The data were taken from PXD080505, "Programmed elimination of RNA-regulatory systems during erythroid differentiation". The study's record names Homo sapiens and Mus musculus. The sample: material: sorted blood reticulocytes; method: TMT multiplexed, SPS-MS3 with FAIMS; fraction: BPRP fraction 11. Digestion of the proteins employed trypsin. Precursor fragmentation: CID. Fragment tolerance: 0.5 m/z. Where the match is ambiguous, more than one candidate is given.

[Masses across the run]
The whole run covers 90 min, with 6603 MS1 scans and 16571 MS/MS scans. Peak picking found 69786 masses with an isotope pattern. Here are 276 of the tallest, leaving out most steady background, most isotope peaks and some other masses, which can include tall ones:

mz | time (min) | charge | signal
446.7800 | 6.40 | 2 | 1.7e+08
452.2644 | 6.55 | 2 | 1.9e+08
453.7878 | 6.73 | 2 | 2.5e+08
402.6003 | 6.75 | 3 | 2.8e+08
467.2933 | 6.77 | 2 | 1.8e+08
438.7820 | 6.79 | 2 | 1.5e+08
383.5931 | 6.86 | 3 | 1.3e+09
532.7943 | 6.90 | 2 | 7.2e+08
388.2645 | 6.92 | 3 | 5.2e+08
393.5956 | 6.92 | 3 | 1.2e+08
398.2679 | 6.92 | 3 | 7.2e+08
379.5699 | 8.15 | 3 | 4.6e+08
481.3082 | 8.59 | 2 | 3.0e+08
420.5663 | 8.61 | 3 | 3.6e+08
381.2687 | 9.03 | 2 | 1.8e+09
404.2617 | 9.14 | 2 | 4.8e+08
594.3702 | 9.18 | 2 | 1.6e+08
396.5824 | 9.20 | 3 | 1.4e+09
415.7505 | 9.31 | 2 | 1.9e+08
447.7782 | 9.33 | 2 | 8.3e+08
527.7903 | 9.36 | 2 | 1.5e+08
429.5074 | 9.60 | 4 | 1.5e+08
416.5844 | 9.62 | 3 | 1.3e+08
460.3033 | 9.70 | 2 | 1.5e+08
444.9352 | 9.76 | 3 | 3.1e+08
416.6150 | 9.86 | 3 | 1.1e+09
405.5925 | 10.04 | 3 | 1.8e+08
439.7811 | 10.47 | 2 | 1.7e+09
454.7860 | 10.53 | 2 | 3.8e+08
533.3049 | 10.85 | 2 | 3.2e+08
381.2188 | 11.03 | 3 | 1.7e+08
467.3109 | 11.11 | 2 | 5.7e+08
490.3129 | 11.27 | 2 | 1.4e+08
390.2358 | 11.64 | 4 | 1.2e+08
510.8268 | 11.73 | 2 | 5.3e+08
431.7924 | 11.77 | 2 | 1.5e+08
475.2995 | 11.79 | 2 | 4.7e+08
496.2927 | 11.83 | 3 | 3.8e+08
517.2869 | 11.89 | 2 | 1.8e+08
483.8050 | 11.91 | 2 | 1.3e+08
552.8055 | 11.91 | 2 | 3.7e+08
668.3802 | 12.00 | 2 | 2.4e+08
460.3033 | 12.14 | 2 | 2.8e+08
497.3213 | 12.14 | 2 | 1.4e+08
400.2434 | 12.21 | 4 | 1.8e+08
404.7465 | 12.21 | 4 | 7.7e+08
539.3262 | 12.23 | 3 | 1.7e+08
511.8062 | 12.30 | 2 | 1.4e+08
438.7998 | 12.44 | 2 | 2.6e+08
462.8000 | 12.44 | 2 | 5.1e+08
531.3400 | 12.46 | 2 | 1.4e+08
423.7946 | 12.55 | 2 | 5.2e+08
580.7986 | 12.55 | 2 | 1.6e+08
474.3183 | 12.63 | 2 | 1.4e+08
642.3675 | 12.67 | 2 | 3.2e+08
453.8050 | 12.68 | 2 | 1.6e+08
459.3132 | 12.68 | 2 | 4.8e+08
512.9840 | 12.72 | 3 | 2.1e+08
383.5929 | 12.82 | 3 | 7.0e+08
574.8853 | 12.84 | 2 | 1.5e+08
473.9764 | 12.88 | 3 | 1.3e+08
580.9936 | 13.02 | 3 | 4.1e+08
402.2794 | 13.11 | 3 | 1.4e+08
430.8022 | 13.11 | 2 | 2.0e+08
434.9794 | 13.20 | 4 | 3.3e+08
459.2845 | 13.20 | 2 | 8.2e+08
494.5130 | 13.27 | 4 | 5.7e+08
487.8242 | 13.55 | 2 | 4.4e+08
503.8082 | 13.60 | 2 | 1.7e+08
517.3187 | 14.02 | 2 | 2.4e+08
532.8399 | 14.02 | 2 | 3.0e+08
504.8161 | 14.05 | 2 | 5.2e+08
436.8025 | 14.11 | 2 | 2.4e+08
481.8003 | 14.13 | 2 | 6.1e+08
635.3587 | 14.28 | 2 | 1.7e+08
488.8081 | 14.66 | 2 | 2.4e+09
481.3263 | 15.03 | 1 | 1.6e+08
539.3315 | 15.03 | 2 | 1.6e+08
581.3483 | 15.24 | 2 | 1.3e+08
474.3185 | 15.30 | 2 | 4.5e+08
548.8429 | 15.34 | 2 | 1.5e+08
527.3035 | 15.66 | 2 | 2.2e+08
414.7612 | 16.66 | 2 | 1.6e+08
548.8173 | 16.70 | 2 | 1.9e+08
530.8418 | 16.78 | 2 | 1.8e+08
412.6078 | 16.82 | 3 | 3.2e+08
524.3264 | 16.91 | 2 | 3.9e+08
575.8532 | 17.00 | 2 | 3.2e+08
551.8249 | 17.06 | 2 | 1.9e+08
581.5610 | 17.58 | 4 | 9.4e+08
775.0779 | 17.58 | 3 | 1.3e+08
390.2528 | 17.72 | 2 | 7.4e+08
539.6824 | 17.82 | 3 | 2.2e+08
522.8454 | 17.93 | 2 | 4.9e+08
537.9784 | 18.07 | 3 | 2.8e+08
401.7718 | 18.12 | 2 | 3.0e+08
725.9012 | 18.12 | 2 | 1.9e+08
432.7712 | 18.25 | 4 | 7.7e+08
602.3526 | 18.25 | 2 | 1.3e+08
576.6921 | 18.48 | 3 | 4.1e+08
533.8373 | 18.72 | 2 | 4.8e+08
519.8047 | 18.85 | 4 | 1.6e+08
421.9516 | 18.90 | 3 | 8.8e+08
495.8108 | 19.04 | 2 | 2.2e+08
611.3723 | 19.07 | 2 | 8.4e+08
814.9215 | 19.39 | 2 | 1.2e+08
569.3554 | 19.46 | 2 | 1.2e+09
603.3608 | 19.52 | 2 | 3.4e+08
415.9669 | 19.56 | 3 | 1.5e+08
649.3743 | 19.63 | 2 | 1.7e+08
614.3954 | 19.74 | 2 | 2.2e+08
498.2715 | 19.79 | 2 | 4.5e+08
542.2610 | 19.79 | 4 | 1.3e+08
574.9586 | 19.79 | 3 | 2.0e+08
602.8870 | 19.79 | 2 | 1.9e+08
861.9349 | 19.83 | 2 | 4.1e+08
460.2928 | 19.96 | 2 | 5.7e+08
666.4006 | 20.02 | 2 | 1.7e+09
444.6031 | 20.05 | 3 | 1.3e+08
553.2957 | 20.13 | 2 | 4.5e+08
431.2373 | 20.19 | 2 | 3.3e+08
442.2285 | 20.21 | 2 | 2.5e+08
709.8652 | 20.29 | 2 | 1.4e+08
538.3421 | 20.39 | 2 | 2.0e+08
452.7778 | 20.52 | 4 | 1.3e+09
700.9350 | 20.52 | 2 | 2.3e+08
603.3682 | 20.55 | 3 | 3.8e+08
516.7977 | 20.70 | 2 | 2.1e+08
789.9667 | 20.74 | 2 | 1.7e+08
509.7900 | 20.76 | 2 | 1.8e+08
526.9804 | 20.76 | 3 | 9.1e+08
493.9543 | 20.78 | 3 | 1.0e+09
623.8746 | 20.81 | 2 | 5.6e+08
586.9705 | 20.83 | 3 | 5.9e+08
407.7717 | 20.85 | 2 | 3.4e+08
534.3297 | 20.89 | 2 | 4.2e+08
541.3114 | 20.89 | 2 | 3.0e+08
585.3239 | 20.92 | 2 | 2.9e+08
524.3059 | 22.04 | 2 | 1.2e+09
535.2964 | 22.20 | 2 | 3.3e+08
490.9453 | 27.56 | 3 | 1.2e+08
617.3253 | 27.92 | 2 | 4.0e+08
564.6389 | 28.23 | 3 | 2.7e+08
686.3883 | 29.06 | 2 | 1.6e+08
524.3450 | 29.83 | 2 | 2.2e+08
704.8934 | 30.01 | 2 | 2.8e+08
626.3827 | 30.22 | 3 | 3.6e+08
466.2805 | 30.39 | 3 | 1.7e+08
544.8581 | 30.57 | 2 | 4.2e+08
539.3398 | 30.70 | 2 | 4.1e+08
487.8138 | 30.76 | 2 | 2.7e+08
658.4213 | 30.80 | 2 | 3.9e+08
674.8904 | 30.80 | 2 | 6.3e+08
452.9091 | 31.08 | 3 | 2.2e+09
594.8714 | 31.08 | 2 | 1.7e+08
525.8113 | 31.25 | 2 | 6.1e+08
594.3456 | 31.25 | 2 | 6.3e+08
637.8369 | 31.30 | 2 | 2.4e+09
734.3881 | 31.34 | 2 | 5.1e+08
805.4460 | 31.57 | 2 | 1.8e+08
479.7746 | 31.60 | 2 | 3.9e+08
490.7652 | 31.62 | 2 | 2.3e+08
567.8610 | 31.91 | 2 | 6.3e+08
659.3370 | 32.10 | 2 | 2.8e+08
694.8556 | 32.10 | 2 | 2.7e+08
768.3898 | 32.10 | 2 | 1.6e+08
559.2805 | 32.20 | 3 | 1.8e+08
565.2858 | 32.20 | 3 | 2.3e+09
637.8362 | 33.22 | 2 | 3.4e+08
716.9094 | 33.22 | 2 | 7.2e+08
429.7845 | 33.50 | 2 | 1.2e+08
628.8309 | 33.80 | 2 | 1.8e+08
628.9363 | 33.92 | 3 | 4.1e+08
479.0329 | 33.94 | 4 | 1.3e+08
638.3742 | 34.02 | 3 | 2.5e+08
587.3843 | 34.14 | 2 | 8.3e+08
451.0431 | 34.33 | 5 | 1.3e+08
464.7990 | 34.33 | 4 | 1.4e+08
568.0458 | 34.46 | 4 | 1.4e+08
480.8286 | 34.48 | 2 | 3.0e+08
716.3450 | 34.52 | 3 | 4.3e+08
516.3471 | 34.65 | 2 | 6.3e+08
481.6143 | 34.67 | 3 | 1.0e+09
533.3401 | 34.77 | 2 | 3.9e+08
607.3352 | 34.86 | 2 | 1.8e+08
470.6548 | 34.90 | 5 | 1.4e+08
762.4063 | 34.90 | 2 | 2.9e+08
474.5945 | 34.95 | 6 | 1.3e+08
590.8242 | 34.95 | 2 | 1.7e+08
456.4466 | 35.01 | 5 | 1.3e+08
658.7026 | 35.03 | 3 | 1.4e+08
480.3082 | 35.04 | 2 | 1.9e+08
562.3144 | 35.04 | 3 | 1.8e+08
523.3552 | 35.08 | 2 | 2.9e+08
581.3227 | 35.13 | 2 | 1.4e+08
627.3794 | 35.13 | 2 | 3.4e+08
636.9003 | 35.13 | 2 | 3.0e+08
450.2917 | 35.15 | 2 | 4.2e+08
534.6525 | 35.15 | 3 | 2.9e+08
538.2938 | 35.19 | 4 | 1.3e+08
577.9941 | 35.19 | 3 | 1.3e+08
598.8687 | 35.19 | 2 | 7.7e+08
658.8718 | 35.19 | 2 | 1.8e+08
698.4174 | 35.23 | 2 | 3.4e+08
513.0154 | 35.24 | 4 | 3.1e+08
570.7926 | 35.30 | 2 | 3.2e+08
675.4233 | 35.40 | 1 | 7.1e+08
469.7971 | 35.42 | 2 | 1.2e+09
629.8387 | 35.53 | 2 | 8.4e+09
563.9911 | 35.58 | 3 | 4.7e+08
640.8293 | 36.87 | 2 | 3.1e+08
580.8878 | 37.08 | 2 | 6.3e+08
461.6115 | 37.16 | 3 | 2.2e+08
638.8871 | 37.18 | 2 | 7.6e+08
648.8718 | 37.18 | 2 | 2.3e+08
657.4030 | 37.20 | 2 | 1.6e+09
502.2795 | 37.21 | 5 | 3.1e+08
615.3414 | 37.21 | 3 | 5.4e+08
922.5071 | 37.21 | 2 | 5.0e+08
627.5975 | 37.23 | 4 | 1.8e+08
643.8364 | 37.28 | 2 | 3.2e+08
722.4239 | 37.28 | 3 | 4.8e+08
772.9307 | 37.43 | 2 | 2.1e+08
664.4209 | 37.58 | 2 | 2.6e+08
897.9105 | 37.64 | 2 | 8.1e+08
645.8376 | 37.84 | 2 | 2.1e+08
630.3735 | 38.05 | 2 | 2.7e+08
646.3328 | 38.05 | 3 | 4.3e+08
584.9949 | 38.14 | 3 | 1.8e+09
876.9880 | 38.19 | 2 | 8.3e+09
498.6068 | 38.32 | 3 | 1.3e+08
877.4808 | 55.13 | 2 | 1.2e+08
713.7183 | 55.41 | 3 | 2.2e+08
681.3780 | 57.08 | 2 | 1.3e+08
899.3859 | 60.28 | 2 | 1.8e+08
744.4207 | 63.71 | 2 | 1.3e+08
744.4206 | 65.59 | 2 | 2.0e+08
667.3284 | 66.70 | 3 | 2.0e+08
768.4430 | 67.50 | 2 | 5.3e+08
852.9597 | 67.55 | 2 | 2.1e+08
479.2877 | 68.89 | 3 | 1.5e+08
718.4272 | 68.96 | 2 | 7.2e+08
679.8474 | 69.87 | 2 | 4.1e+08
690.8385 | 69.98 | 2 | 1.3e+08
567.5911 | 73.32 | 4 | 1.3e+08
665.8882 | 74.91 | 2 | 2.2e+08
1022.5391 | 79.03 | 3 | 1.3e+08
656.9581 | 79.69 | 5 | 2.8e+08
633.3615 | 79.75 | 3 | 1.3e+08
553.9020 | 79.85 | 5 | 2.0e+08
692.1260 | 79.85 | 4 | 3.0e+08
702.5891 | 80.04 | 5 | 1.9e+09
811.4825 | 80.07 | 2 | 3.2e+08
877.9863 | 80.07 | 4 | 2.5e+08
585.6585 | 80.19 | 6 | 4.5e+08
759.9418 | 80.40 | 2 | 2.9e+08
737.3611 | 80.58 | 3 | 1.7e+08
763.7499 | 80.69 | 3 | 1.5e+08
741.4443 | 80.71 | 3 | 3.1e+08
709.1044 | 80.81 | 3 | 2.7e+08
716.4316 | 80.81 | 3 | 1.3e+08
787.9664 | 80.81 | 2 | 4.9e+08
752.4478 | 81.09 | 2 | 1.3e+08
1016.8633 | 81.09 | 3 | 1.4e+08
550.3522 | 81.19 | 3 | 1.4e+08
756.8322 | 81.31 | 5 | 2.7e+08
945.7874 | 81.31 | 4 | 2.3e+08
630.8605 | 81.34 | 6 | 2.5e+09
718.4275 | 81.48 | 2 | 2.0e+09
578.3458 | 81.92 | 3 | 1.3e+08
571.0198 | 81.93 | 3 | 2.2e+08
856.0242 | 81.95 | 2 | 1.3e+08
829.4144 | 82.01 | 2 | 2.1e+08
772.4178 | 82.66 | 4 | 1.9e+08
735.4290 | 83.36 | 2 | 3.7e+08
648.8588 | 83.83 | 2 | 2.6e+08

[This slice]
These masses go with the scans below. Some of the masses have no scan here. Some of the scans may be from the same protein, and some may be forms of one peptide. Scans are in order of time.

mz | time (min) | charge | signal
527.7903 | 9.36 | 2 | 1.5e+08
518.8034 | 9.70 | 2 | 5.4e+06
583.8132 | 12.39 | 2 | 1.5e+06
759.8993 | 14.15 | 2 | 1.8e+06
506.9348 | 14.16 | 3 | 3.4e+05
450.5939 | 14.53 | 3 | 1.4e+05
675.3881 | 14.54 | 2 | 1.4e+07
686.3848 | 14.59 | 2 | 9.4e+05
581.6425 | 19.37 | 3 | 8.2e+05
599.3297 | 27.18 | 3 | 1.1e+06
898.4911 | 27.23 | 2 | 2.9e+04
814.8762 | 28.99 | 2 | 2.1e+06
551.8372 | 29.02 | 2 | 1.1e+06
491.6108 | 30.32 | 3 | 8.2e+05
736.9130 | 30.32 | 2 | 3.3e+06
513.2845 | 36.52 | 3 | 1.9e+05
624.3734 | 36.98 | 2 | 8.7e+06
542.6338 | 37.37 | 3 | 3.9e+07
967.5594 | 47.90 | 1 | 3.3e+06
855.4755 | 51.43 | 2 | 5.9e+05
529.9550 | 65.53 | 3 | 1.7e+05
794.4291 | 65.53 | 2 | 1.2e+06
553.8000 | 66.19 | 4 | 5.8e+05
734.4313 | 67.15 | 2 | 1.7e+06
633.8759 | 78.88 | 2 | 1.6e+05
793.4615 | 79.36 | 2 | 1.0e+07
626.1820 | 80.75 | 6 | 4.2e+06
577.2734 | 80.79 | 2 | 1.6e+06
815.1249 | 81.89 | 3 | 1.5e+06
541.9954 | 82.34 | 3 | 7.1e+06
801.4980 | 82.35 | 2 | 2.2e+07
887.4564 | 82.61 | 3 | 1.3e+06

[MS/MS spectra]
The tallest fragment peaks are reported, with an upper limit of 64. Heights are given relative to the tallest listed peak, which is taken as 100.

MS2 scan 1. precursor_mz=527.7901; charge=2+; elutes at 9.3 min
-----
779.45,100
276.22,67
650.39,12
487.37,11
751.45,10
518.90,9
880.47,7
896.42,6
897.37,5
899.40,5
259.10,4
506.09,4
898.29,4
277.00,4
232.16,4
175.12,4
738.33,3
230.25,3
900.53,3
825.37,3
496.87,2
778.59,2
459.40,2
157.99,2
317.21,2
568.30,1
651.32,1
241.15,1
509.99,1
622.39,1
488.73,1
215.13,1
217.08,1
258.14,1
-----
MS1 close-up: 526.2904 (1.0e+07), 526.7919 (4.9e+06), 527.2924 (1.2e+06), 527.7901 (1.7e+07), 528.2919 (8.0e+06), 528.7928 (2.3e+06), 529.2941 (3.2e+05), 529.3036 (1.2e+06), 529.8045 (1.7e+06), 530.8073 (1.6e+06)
Possible sequences: {"[+229.1629]-SGIYETR": "98%"}
From: AP-2 complex subunit mu (Ap2m1, P84091)
Fragment assignments:
779.45: b5
276.22: y2
650.39: b4
487.37: b3
751.45: a5
518.90: p-H2O++
880.47: b6
259.10: y2-NH3
175.12: y1
738.33: y6
317.21: b1
651.32: b4 isotope

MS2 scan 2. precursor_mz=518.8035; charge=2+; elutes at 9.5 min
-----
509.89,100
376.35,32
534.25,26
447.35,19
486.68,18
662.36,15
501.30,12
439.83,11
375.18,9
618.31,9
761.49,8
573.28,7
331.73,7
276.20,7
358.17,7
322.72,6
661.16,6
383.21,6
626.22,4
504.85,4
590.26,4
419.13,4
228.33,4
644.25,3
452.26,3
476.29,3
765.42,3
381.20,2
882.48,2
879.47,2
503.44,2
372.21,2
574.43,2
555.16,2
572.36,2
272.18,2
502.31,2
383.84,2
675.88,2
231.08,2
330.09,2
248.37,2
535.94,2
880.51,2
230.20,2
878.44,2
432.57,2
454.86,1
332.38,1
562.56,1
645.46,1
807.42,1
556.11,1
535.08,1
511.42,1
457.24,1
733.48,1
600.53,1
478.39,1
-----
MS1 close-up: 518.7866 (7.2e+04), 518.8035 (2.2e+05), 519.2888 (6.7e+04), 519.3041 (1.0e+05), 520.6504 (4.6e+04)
Possible sequences: {"QFVQSAK[+229.1629]": "99%"}
From: Talin-1 (Tln1, P26039)
Fragment assignments:
509.89: p-H2O++
376.35: y1
534.25: y3
447.35: y2
662.36: y4
375.18: b3
761.49: y5
573.28: b5-NH3
331.73: y4++
276.20: b2
661.16: b6
590.26: b5
381.20: y5++
574.43: b5-NH3 isotope
535.08: y3 isotope

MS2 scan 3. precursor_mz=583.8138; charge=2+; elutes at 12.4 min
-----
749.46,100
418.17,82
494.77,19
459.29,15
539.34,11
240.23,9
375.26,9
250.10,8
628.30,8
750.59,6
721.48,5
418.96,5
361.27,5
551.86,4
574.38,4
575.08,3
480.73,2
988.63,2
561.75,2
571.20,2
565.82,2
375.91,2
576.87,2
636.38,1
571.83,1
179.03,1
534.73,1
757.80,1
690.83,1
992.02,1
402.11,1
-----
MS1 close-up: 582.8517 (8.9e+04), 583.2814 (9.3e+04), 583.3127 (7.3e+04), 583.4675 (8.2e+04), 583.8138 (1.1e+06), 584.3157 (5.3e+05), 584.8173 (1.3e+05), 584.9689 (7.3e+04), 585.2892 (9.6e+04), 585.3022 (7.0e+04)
Possible sequences: {"[+229.1629]-ATHPIPAAC[+57.0215]": "99%"}
From: Ran-binding protein 9 (Ranbp9, P69566) (or a close relative)
Fragment assignments:
749.46: b5
418.17: y4
494.77: b8++
459.29: b7++
539.34: b3
375.26: b5++
250.10: y2
628.30: y6
750.59: b5 isotope
721.48: a5
575.08: p-H2O++
988.63: b8
636.38: b4
179.03: y1

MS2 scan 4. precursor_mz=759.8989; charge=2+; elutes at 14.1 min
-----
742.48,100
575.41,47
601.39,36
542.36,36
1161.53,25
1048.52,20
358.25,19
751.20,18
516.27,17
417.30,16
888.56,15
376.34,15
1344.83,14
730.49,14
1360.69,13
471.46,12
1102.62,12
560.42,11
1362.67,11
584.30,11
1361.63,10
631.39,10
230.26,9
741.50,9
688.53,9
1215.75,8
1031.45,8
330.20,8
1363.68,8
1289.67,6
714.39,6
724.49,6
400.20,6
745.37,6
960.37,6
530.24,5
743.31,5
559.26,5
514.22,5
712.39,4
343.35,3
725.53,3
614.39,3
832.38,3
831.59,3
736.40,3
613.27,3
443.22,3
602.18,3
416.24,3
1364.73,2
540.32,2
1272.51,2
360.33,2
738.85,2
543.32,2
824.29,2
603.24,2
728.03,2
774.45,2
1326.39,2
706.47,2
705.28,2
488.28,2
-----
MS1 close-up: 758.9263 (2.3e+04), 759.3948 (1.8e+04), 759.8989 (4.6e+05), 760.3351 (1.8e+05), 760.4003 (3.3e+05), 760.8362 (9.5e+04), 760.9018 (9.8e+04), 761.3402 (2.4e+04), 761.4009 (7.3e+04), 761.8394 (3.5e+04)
Possible sequences: {"[+229.1629]-QLC[+57.0215]GGSQAAIER": "99%"}
From: Ran-binding protein 9 (Ranbp9, P69566)
Fragment assignments:
542.36: y5-NH3
1161.53: y11
1048.52: y10
358.25: b1
751.20: p-H2O++
417.30: y3
888.56: y9
1344.83: b11
471.46: b2
1102.62: b9
631.39: b3
688.53: b4
1215.75: b10
330.20: a1
400.20: y3-NH3
745.37: b5
559.26: y5
614.39: b3-NH3
832.38: b6
831.59: y8
613.27: b3-H2O
416.24: y8++
543.32: y5-NH3 isotope
774.45: y7
488.28: y4

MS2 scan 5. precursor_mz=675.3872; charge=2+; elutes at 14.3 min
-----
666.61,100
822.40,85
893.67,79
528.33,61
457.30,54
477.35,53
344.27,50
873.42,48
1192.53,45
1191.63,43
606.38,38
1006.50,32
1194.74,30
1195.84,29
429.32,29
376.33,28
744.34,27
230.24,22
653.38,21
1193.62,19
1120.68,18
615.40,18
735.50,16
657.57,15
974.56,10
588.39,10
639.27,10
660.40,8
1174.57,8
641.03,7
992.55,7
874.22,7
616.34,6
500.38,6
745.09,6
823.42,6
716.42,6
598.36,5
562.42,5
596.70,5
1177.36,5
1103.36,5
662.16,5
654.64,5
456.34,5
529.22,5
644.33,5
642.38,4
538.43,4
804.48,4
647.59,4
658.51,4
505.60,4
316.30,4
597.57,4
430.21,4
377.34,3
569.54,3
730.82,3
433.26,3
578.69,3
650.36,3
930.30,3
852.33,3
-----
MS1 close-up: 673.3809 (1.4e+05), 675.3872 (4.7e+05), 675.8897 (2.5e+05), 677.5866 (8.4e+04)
Possible sequences: {"[+229.1629]-NLASEETK[+229.1629]": "99%"}
From: Structural maintenance of chromosomes protein 2 (Smc2, Q8CG48)
Fragment assignments:
666.61: p-H2O++
822.40: y5
893.67: y6
528.33: b3
457.30: b2
477.35: y2
344.27: b1
873.42: b6
606.38: y3
1006.50: y7
429.32: a2
376.33: y1
744.34: b5
615.40: b4
735.50: y4
974.56: b7
588.39: y3-H2O
616.34: b4 isotope
500.38: a3
823.42: y5 isotope
716.42: a5
598.36: b4-NH3
529.22: b3 isotope
804.48: y5-H2O
316.30: a1
377.34: y1 isotope

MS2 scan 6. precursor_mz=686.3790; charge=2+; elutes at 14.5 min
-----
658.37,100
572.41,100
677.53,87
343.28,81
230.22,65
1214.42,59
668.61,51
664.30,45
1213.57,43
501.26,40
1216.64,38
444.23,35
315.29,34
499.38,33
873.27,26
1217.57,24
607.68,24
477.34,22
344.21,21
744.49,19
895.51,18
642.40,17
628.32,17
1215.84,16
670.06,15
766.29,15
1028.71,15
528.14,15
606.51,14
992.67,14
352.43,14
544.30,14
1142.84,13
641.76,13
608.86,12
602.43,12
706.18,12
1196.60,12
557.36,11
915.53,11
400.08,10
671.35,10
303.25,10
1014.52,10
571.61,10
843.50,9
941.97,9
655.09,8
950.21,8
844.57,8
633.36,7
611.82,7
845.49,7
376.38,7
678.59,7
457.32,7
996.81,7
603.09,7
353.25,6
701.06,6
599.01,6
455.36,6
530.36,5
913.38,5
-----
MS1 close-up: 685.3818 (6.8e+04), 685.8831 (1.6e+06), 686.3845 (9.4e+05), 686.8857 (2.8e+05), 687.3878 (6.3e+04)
Possible sequences: {"[+229.1629]-NLASEETK[+229.1629] and a sodium ion in place of a proton (+21.982 Da), position not fixed by the fragments": "40%"}
From: Structural maintenance of chromosomes protein 2 (Smc2, Q8CG48), if the peptide is right
Fragment assignments:
677.53: p-H2O++
477.34: y2
344.21: b1
744.49: b5
895.51: b6
628.32: y3
1028.71: y7
915.53: y6
376.38: y1
457.32: b2

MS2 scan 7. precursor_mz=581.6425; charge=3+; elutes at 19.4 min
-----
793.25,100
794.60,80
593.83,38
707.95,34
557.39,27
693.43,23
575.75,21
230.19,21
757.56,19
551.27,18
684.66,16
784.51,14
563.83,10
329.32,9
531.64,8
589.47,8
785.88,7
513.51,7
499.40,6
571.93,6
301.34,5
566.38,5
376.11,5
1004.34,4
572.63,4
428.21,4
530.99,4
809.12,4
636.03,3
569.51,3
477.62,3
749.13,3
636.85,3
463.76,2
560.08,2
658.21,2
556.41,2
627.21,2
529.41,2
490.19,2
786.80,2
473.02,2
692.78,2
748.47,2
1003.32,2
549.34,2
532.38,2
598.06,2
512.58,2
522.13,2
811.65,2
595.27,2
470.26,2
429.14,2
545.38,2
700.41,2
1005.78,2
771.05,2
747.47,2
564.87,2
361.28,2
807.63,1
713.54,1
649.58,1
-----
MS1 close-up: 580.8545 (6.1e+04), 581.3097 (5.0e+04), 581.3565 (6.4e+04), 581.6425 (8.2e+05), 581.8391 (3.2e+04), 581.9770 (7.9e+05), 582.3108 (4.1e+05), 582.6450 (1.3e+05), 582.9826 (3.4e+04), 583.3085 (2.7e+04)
Possible sequences: {"[+229.1629]-VVESC[+57.0215]QAEVNK[+229.1629] + a sodium ion in place of a proton (+21.982 Da) (site open)": "90%"}
From: BRISC complex subunit Abraxas 2 (Abraxas2, Q3TCJ1)
Fragment assignments:
593.83: y8++
707.95: y10++
557.39: b3
575.75: p-H2O+++
684.66: b10++
329.32: b1
589.47: y3
301.34: a1
428.21: b2
529.41: a3

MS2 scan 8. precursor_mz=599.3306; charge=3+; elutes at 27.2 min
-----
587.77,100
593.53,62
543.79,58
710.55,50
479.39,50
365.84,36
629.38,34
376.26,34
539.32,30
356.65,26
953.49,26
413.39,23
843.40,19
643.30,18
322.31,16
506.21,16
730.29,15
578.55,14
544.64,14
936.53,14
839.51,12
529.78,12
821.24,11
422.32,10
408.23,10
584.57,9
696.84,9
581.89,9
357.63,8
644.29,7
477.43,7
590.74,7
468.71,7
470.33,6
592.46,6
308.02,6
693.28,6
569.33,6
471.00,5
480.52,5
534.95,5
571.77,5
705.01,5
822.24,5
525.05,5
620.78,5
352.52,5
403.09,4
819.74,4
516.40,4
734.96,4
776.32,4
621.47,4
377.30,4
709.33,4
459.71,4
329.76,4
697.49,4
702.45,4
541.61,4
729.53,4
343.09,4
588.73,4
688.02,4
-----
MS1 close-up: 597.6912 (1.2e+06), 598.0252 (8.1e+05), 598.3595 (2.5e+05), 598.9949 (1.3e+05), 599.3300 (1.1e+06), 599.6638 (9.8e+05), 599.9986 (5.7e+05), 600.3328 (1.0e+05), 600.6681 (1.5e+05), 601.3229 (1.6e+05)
Possible sequences: {"[+229.1629]-LYHSINENGYK[+229.1629]": "99%"}
From: Phosphatidate phosphatase LPIN2 (Lpin2, Q99PI5)
Fragment assignments:
593.53: p-H2O+++
543.79: b7++
710.55: y4
479.39: b6++
365.84: b4++
629.38: b9++
376.26: y1
539.32: y2
953.49: y6
413.39: b5-H2O++
843.40: b5
643.30: b3
322.31: b3++
506.21: b2
730.29: b4
839.51: y5
422.32: b5++
644.29: b3 isotope
477.43: y6++
377.30: y1 isotope
343.09: b1

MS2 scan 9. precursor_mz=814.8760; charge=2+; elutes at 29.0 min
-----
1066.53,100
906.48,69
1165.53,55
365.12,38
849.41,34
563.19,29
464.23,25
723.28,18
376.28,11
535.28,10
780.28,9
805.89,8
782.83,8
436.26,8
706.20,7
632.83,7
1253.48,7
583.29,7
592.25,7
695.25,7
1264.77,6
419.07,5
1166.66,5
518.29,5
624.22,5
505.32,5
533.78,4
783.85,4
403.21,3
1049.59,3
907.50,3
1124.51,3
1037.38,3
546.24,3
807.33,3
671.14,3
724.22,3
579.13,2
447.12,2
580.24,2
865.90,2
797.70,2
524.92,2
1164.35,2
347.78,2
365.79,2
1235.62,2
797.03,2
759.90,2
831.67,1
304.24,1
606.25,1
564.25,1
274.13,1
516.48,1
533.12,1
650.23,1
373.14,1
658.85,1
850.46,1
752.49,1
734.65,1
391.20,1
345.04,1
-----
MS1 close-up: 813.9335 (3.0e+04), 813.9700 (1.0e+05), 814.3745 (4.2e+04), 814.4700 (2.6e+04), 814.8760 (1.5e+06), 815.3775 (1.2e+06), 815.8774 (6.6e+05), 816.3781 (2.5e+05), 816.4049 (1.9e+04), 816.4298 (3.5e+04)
Possible sequences: {"C[+57.0215]GFVVC[+57.0215]GPC[+57.0215]SEK[+229.1629]": "99%"}
From: Pleckstrin homology domain-containing family F member 2 (Plekhf2, Q91WB4)
Fragment assignments:
1066.53: y7
906.48: y6
1165.53: y8
365.12: b3
849.41: y5
563.19: b5
464.23: b4
723.28: b6
376.28: y1
535.28: a5
780.28: b7
805.89: p-H2O++
436.26: a4
632.83: y9++
1253.48: b11
583.29: y8++
592.25: y3
695.25: a6
1166.66: y8 isotope
505.32: y2
533.78: y7++
907.50: y6 isotope
1124.51: b10
1037.38: b9
546.24: b5-NH3
724.22: b6 isotope
447.12: b4-NH3
564.25: b5 isotope
850.46: y5 isotope

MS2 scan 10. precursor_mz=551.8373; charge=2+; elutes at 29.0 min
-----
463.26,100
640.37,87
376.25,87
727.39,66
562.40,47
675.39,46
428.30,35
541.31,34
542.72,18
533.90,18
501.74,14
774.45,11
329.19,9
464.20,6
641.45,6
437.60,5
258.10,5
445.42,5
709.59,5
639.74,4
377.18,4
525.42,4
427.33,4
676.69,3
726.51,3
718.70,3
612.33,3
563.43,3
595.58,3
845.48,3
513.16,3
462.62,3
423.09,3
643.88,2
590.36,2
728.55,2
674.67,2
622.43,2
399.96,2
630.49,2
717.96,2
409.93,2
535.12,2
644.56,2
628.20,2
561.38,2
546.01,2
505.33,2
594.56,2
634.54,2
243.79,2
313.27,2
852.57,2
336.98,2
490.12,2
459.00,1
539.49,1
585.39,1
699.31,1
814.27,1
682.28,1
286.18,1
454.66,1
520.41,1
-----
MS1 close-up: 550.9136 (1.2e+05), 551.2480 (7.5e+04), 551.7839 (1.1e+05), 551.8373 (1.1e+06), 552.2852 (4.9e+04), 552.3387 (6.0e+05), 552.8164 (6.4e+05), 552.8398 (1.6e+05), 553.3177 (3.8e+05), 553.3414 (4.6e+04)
Possible sequences: {"DAAAVLVSK[+229.1629]": "99%"}
From: Tubulin-specific chaperone D (Tbcd, Q8BYA0)
Fragment assignments:
463.26: y2
640.37: b7
376.25: y1
727.39: b8
562.40: y3
675.39: y4
428.30: b5
541.31: b6
542.72: p-H2O++
774.45: y5
329.19: b4
464.20: y2 isotope
641.45: b7 isotope
258.10: b3
377.18: y1 isotope
612.33: a7
563.43: y3 isotope
845.48: y6
728.55: b8 isotope
622.43: b7-H2O

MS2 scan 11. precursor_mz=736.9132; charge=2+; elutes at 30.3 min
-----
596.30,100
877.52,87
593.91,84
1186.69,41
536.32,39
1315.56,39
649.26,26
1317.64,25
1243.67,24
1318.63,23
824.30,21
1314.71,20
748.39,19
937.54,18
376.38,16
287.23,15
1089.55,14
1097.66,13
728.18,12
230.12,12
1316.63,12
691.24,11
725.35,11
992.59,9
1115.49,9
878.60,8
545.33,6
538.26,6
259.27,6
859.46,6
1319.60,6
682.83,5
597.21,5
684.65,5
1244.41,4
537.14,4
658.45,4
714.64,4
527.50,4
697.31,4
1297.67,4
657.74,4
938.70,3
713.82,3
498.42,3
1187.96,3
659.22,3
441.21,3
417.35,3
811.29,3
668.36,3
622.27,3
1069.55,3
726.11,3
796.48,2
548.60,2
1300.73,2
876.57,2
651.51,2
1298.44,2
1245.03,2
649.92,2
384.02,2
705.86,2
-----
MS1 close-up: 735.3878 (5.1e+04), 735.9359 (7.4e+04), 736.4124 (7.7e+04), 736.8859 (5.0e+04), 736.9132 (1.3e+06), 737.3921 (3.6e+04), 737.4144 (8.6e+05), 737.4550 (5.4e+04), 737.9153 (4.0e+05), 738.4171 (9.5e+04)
Possible sequences: {"[+229.1629]-GPPDEVIC[+57.0215]K[+229.1629]": "99%"}
From: Tubulin-specific chaperone D (Tbcd, Q8BYA0)
Fragment assignments:
596.30: b4
877.52: y5
593.91: y8++
1186.69: y8
536.32: y2
649.26: y3
748.39: y4
937.54: b7
376.38: y1
287.23: b1
1089.55: y7
1097.66: b8
728.18: p-H2O++
725.35: b5
992.59: y6
878.60: y5 isotope
545.33: y7++
259.27: a1
859.46: y5-H2O
597.21: b4 isotope
537.14: y2 isotope
938.70: b7 isotope
1069.55: a8
796.48: a6

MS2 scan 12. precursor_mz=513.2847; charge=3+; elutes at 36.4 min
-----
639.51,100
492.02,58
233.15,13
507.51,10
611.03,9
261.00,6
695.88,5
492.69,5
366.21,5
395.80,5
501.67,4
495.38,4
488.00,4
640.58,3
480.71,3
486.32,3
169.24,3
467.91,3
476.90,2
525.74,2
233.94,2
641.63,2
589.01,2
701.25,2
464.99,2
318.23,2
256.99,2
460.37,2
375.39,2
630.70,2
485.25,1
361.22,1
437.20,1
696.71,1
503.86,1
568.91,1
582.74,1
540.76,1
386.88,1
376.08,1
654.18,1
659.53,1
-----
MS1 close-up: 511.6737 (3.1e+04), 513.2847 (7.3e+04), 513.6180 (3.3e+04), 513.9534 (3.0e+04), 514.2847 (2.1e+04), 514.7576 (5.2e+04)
Possible sequences: {"M[+15.9949]IGGLFIYNHK[+229.1629]": "99%"}
From: AP-2 complex subunit mu (Ap2m1, P84091)
Fragment assignments:
639.51: y9++
233.15: a2
507.51: p-H2O+++
611.03: y8++
261.00: b2
695.88: y10++
395.80: y4++
495.38: y2-H2O
525.74: y6++

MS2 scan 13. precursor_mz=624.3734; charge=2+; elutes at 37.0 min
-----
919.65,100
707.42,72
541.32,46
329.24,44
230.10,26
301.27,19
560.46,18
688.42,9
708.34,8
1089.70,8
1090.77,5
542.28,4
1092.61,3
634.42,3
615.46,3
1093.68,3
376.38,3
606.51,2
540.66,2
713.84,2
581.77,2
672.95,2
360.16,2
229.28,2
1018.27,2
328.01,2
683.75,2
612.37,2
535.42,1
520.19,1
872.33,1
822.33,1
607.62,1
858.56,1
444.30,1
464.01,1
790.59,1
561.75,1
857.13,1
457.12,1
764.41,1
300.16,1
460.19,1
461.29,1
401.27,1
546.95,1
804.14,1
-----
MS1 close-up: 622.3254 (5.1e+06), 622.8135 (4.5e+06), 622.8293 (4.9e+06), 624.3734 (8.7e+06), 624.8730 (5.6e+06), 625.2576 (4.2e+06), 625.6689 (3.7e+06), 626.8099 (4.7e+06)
Possible sequences: {"[+229.1629]-VPDFPSK[+229.1629]": "95%"}
From: Sorting nexin-22 (SNX22, Q96L94, Homo sapiens)
Fragment assignments:
919.65: y6
707.42: y4
541.32: b3
329.24: b1
301.27: a1
560.46: y3
688.42: b4
708.34: y4 isotope
615.46: p-H2O++
376.38: y1

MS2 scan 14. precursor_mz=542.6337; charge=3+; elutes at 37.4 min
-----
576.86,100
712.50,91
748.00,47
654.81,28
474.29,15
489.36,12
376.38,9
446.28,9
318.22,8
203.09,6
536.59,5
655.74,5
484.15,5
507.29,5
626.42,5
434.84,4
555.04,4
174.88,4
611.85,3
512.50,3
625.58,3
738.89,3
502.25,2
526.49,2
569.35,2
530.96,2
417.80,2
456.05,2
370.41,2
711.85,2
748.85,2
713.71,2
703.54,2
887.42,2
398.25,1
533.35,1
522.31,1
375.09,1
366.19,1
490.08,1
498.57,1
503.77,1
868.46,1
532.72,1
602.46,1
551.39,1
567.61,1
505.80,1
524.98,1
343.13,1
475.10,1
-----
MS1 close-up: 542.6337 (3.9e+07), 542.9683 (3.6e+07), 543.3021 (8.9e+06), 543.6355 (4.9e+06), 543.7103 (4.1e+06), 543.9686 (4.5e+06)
Possible sequences: {"MADGVANVEHILK[+229.1629]": "99%"}
From: Cytosolic 5'-nucleotidase 3A (Nt5c3a, Q9D020)
Fragment assignments:
576.86: y8++
712.50: y11++
748.00: y12++
654.81: y10++
474.29: b5
489.36: y2
376.38: y1
446.28: a5
318.22: b3
203.09: b2
434.84: y5++
569.35: b11++
887.42: b9
475.10: b5 isotope

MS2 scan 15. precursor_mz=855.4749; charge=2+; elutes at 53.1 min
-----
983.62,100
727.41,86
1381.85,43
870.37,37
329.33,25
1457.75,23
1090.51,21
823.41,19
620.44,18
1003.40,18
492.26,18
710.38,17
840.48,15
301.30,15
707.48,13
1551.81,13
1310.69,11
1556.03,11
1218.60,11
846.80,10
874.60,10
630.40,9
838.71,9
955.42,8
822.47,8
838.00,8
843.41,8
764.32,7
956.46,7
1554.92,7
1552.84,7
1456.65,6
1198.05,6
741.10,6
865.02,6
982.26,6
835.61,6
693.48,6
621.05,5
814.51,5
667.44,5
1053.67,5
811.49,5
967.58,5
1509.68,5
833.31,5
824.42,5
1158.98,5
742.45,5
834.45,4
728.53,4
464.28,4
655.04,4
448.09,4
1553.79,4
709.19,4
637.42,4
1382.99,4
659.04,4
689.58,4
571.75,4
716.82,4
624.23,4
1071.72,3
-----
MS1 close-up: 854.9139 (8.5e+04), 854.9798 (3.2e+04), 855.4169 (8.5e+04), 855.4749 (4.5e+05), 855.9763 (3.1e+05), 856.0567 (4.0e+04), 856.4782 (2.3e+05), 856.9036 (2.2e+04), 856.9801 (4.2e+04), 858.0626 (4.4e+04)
Possible sequences: {"[+229.1629]-VYQSYLPPGTSLR": "99%"}
From: Mitochondrial antiviral-signaling protein (Mavs, Q8VCF0)
Fragment assignments:
983.62: b6
727.41: y7
1381.85: y12
870.37: b5
329.33: b1
1090.51: y10
823.41: y8-NH3
620.44: b3
1003.40: y9
492.26: b2
710.38: y7-NH3
840.48: y8
301.30: a1
707.48: b4
1218.60: y11
846.80: p-H2O++
630.40: y6
822.47: y8-H2O
824.42: y8-NH3 isotope
728.53: y7 isotope
464.28: a2
1382.99: y12 isotope
689.58: b4-H2O

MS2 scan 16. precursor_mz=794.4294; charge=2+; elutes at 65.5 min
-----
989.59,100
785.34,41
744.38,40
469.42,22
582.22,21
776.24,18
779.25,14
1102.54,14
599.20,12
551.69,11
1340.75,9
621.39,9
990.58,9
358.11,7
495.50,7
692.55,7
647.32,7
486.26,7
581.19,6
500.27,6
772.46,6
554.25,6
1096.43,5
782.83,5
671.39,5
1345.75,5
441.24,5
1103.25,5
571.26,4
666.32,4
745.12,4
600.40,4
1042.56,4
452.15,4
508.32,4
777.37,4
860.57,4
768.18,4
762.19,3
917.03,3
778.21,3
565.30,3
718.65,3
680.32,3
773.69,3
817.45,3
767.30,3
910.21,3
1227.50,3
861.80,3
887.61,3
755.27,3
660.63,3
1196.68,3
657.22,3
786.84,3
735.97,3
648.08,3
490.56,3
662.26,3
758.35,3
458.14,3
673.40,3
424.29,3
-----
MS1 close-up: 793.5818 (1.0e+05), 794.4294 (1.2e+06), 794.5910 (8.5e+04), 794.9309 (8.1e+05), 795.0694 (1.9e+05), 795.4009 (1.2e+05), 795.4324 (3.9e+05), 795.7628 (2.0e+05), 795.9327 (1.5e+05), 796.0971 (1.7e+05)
Possible sequences: {"QNGWLPISAMNK[+229.1629]": "99%"}
From: NADH dehydrogenase [ubiquinone] flavoprotein 2, mitochondrial (Ndufv2, Q9D6J6)
Fragment assignments:
989.59: y7
785.34: p-H2O++
469.42: b4-NH3
582.22: b5-NH3
779.25: y5
1102.54: y8
599.20: b5
551.69: y8++
621.39: y3
990.58: y7 isotope
692.55: y4
486.26: b4
581.19: b5-H2O
1345.75: y10
571.26: a5
458.14: a4

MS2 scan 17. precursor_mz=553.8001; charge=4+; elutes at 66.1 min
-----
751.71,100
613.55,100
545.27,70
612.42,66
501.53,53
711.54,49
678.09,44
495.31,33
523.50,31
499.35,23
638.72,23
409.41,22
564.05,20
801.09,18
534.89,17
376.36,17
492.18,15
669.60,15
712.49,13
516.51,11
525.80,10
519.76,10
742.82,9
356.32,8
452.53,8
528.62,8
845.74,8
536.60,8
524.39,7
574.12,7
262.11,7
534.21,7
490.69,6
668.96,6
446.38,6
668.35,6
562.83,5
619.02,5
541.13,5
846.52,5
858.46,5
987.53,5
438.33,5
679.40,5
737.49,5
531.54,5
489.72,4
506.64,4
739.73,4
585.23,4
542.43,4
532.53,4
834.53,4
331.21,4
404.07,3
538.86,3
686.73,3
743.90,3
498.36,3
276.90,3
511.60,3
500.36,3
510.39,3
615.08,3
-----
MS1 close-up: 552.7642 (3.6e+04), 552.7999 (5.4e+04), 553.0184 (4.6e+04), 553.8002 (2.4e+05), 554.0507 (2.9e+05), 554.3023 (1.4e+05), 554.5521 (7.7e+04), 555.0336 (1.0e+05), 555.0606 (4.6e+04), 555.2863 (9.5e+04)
Possible sequences: unidentified

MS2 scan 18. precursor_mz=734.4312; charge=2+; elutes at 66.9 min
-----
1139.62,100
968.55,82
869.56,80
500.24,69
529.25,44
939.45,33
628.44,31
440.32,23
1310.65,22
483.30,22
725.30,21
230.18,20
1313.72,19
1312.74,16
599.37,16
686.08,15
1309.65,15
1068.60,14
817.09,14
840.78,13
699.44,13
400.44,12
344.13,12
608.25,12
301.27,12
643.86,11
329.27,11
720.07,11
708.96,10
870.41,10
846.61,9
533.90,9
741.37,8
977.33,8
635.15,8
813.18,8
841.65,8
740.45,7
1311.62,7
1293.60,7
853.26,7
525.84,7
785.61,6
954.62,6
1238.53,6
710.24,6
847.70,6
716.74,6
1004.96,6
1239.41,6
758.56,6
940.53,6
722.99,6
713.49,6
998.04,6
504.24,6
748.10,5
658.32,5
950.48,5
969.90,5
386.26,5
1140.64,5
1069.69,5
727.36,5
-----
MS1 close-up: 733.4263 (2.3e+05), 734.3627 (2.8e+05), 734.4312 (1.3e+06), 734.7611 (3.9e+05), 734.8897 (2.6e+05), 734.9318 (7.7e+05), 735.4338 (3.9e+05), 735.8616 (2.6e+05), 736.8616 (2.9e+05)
Possible sequences: {"[+229.1629]-VAEVLQVPPMR": "99%"}
From: NADH dehydrogenase [ubiquinone] flavoprotein 2, mitochondrial (Ndufv2, Q9D6J6)
Fragment assignments:
1139.62: y10
968.55: b7
869.56: b6
500.24: y4
529.25: b3
939.45: y8
628.44: b4
483.30: y4-NH3
725.30: p-H2O++
599.37: y5
1068.60: y9
400.44: b2
301.27: a1
329.27: b1
870.41: b6 isotope
741.37: b5
525.84: y9-H2O++
940.53: y8 isotope
713.49: a5
386.26: y3-NH3
1140.64: y10 isotope
1069.69: y9 isotope
727.36: y6

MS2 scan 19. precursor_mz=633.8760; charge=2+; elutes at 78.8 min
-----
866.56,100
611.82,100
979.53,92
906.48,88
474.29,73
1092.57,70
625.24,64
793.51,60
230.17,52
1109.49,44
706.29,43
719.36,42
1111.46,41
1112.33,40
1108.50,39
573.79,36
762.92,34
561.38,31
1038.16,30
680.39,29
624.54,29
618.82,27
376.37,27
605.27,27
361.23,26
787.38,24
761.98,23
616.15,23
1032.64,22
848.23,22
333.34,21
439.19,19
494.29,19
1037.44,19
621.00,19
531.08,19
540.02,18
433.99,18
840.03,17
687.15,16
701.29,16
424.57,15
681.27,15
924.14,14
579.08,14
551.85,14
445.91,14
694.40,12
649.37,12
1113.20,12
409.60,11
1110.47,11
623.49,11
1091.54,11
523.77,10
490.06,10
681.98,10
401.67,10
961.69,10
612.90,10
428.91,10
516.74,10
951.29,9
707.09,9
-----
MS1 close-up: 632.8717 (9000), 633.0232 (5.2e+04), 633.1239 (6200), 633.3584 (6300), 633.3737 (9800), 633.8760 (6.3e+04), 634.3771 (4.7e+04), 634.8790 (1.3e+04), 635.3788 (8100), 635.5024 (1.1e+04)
Possible sequences: {"[+229.1629]-MLSGTFLLR": "99%"}
From: Signal transducer and activator of transcription (Stat2, Q3UDU1)
Fragment assignments:
866.56: b6
979.53: b7
906.48: y8
474.29: b2
1092.57: b8
625.24: p-H2O++
793.51: y7
706.29: y6
719.36: b5
561.38: b3
361.23: b1
333.34: a1
701.29: b5-H2O
649.37: y5

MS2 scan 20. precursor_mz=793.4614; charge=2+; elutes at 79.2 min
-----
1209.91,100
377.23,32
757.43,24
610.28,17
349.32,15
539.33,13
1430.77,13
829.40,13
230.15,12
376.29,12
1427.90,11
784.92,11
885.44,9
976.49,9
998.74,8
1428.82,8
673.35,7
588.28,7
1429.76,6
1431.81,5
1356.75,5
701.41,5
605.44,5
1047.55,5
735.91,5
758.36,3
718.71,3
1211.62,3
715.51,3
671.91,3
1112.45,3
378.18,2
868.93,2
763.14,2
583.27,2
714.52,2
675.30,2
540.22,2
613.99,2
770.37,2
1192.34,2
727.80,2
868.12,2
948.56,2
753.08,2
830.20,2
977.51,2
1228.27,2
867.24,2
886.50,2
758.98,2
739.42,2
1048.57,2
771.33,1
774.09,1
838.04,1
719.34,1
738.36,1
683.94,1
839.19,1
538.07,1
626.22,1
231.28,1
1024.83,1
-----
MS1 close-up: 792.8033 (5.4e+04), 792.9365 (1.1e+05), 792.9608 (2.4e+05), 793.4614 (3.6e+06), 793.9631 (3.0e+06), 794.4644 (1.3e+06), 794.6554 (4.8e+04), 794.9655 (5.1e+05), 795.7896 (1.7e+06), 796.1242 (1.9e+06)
Possible sequences: {"[+229.1629]-FPNLQFAYK[+229.1629]": "99%"}
From: Structural maintenance of chromosomes protein 2 (Smc2, Q8CG48)
Fragment assignments:
1209.91: y8
377.23: b1
757.43: y4
610.28: y3
349.32: a1
539.33: y2
829.40: b5
376.29: y1
885.44: y5
976.49: b6
998.74: y6
673.35: a4
588.28: b3
701.41: b4
605.44: y8++
1047.55: b7
758.36: y4 isotope
378.18: b1 isotope
540.22: y2 isotope
830.20: b5 isotope
977.51: b6 isotope
886.50: y5 isotope
1048.57: b7 isotope

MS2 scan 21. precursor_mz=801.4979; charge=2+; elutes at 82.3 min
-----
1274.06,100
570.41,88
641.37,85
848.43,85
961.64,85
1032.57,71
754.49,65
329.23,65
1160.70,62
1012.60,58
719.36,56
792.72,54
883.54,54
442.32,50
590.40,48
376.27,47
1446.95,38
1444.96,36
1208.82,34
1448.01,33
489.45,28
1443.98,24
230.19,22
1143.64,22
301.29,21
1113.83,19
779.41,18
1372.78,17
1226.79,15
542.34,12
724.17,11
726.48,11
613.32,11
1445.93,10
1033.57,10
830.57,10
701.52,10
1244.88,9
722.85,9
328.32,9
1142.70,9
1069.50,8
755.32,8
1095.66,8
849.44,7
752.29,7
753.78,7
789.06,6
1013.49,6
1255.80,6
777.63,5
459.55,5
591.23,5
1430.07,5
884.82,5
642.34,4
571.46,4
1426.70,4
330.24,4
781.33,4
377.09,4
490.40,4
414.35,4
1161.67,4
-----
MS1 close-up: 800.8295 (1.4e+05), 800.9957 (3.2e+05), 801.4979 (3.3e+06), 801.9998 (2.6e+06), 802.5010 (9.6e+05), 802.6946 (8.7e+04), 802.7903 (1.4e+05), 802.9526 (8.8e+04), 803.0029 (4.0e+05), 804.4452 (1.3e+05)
Possible sequences: {"[+229.1629]-VLQAIEETLK[+229.1629]": "99%"}
From: 5-aminolevulinate synthase, erythroid-specific, mitochondrial (Alas2, P08680)
Fragment assignments:
570.41: b3
641.37: b4
848.43: y5
961.64: y6
1032.57: y7
754.49: b5
329.23: b1
1160.70: y8
1012.60: b7
719.36: y4
792.72: p-H2O++
883.54: b6
442.32: b2
590.40: y3
376.27: y1
489.45: y2
1143.64: y8-NH3
301.29: a1
1226.79: b9
542.34: a3
726.48: a5
613.32: a4
1033.57: y7 isotope
830.57: y5-H2O
701.52: y4-H2O
1142.70: y8-H2O
755.32: b5 isotope
1095.66: b8-H2O
849.44: y5 isotope
1013.49: b7 isotope
1255.80: y9-H2O
591.23: y3 isotope
642.34: b4 isotope
571.46: b3 isotope
377.09: y1 isotope
490.40: y2 isotope
414.35: a2
1161.67: y8 isotope

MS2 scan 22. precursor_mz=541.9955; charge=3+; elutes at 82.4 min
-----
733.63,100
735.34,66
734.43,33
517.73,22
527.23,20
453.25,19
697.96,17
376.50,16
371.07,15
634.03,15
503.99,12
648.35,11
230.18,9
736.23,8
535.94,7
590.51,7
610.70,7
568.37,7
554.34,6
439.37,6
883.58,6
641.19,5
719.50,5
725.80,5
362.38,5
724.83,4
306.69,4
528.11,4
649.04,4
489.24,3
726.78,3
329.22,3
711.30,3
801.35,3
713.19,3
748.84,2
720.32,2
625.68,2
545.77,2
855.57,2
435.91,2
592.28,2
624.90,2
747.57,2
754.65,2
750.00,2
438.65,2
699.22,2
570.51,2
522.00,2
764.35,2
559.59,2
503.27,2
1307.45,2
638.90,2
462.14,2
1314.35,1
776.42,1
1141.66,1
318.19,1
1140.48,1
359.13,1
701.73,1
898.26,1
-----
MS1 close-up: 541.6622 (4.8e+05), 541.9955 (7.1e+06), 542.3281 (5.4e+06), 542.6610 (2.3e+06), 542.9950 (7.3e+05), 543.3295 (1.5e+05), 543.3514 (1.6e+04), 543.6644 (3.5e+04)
Possible sequences: {"[+229.1629]-VLQAIEETLK[+229.1629], carrying a sodium ion in place of a proton (+21.982 Da) at an undetermined site": "40%"}
From: 5-aminolevulinate synthase, erythroid-specific, mitochondrial (Alas2, P08680), if the peptide is right
Fragment assignments:
517.73: b7++
453.25: b6++
376.50: y1
648.35: y9++
590.51: y3
568.37: b8++
719.50: y4
489.24: y2
329.22: b1
720.32: y4 isotope
435.91: y5++
624.90: b9++
754.65: b5

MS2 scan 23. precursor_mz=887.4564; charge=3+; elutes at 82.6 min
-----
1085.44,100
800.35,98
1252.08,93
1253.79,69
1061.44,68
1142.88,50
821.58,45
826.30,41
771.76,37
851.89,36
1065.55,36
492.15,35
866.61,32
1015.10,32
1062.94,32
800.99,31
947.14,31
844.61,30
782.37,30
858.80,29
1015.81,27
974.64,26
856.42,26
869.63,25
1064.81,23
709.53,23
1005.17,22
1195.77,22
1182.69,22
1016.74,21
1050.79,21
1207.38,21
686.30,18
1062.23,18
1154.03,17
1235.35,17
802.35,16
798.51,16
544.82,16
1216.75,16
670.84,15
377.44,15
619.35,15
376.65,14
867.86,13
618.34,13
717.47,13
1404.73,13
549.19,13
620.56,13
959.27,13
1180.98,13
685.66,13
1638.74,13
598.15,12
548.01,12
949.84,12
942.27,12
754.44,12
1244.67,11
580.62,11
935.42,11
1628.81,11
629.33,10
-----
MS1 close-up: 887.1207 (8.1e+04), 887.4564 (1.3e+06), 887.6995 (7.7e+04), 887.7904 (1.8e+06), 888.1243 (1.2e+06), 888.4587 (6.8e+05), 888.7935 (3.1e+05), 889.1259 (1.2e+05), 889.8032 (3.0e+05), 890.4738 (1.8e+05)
Possible sequences: not identified

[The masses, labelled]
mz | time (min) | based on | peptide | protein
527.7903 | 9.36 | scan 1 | [+229.1629]-SGIYETR | Ap2m1
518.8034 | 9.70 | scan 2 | QFVQSAK[+229.1629] | Tln1
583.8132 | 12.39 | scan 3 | [+229.1629]-ATHPIPAAC[+57.0215] | Ranbp9 (or a close relative)
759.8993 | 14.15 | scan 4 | [+229.1629]-QLC[+57.0215]GGSQAAIER | Ranbp9
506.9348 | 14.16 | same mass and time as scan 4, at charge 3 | [+229.1629]-QLC[+57.0215]GGSQAAIER | Ranbp9
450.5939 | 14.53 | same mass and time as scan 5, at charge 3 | [+229.1629]-NLASEETK[+229.1629] | Smc2
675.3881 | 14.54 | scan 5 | [+229.1629]-NLASEETK[+229.1629] | Smc2
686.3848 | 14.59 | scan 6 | [+229.1629]-NLASEETK[+229.1629] and a sodium ion in place of a proton (+21.982 Da), position not fixed by the fragments (only a guess) | Smc2, if the peptide is right
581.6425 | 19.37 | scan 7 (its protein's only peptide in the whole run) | [+229.1629]-VVESC[+57.0215]QAEVNK[+229.1629] with a sodium ion in place of a proton (+21.982 Da) (unlocalised) | Abraxas2 (rests on one peptide)
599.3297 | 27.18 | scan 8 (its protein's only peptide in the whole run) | [+229.1629]-LYHSINENGYK[+229.1629] | Lpin2 (rests on one peptide)
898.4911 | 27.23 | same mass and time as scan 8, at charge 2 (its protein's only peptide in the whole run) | [+229.1629]-LYHSINENGYK[+229.1629] | Lpin2 (rests on one peptide)
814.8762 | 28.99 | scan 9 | C[+57.0215]GFVVC[+57.0215]GPC[+57.0215]SEK[+229.1629] | Plekhf2
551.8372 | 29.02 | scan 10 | DAAAVLVSK[+229.1629] | Tbcd
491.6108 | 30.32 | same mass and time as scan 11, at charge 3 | [+229.1629]-GPPDEVIC[+57.0215]K[+229.1629] | Tbcd
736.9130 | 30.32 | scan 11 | [+229.1629]-GPPDEVIC[+57.0215]K[+229.1629] | Tbcd
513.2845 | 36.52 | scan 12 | M[+15.9949]IGGLFIYNHK[+229.1629] | Ap2m1
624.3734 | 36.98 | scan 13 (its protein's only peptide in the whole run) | [+229.1629]-VPDFPSK[+229.1629] | SNX22 (rests on one peptide)
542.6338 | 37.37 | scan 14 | MADGVANVEHILK[+229.1629] | Nt5c3a
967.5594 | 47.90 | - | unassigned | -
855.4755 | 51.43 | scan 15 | [+229.1629]-VYQSYLPPGTSLR | Mavs
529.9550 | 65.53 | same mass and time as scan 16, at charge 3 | QNGWLPISAMNK[+229.1629] | Ndufv2
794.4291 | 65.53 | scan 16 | QNGWLPISAMNK[+229.1629] | Ndufv2
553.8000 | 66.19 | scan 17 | unassigned | -
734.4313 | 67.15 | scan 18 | [+229.1629]-VAEVLQVPPMR | Ndufv2
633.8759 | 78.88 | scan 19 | [+229.1629]-MLSGTFLLR | Stat2
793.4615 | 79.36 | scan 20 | [+229.1629]-FPNLQFAYK[+229.1629] | Smc2
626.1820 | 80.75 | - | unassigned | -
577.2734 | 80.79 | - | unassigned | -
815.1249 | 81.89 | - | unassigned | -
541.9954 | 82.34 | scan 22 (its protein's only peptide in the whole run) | [+229.1629]-VLQAIEETLK[+229.1629], carrying a sodium ion in place of a proton (+21.982 Da) at an undetermined site (only a guess) | Alas2, if the peptide is right (rests on one peptide)
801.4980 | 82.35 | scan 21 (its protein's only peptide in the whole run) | [+229.1629]-VLQAIEETLK[+229.1629] | Alas2 (rests on one peptide)
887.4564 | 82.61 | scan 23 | unassigned | -

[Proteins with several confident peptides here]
- Scans 1 and 12: 2 peptides of AP-2 complex subunit mu (Ap2m1, P84091). These scans cover residues 1-11 and 428-434 of its 435 residues.
- Scans 3 and 4: 2 peptides of Ran-binding protein 9 (Ranbp9, P69566). These scans cover residues 129-137 and 532-543 of its 653 residues. 1 of the peptides could also come from a close relative.
- Scans 5 and 20: 2 peptides of Structural maintenance of chromosomes protein 2 (Smc2, Q8CG48). These scans cover residues 323-330 and 503-511 of its 1191 residues. Scan 6 may belong here too.
- Scans 10 and 11: 2 peptides of Tubulin-specific chaperone D (Tbcd, Q8BYA0). These scans cover residues 205-213 and 837-845 of its 1196 residues.
- Scans 16 and 18: 2 peptides of NADH dehydrogenase [ubiquinone] flavoprotein 2, mitochondrial (Ndufv2, Q9D6J6). These scans cover residues 88-110 of its 248 residues.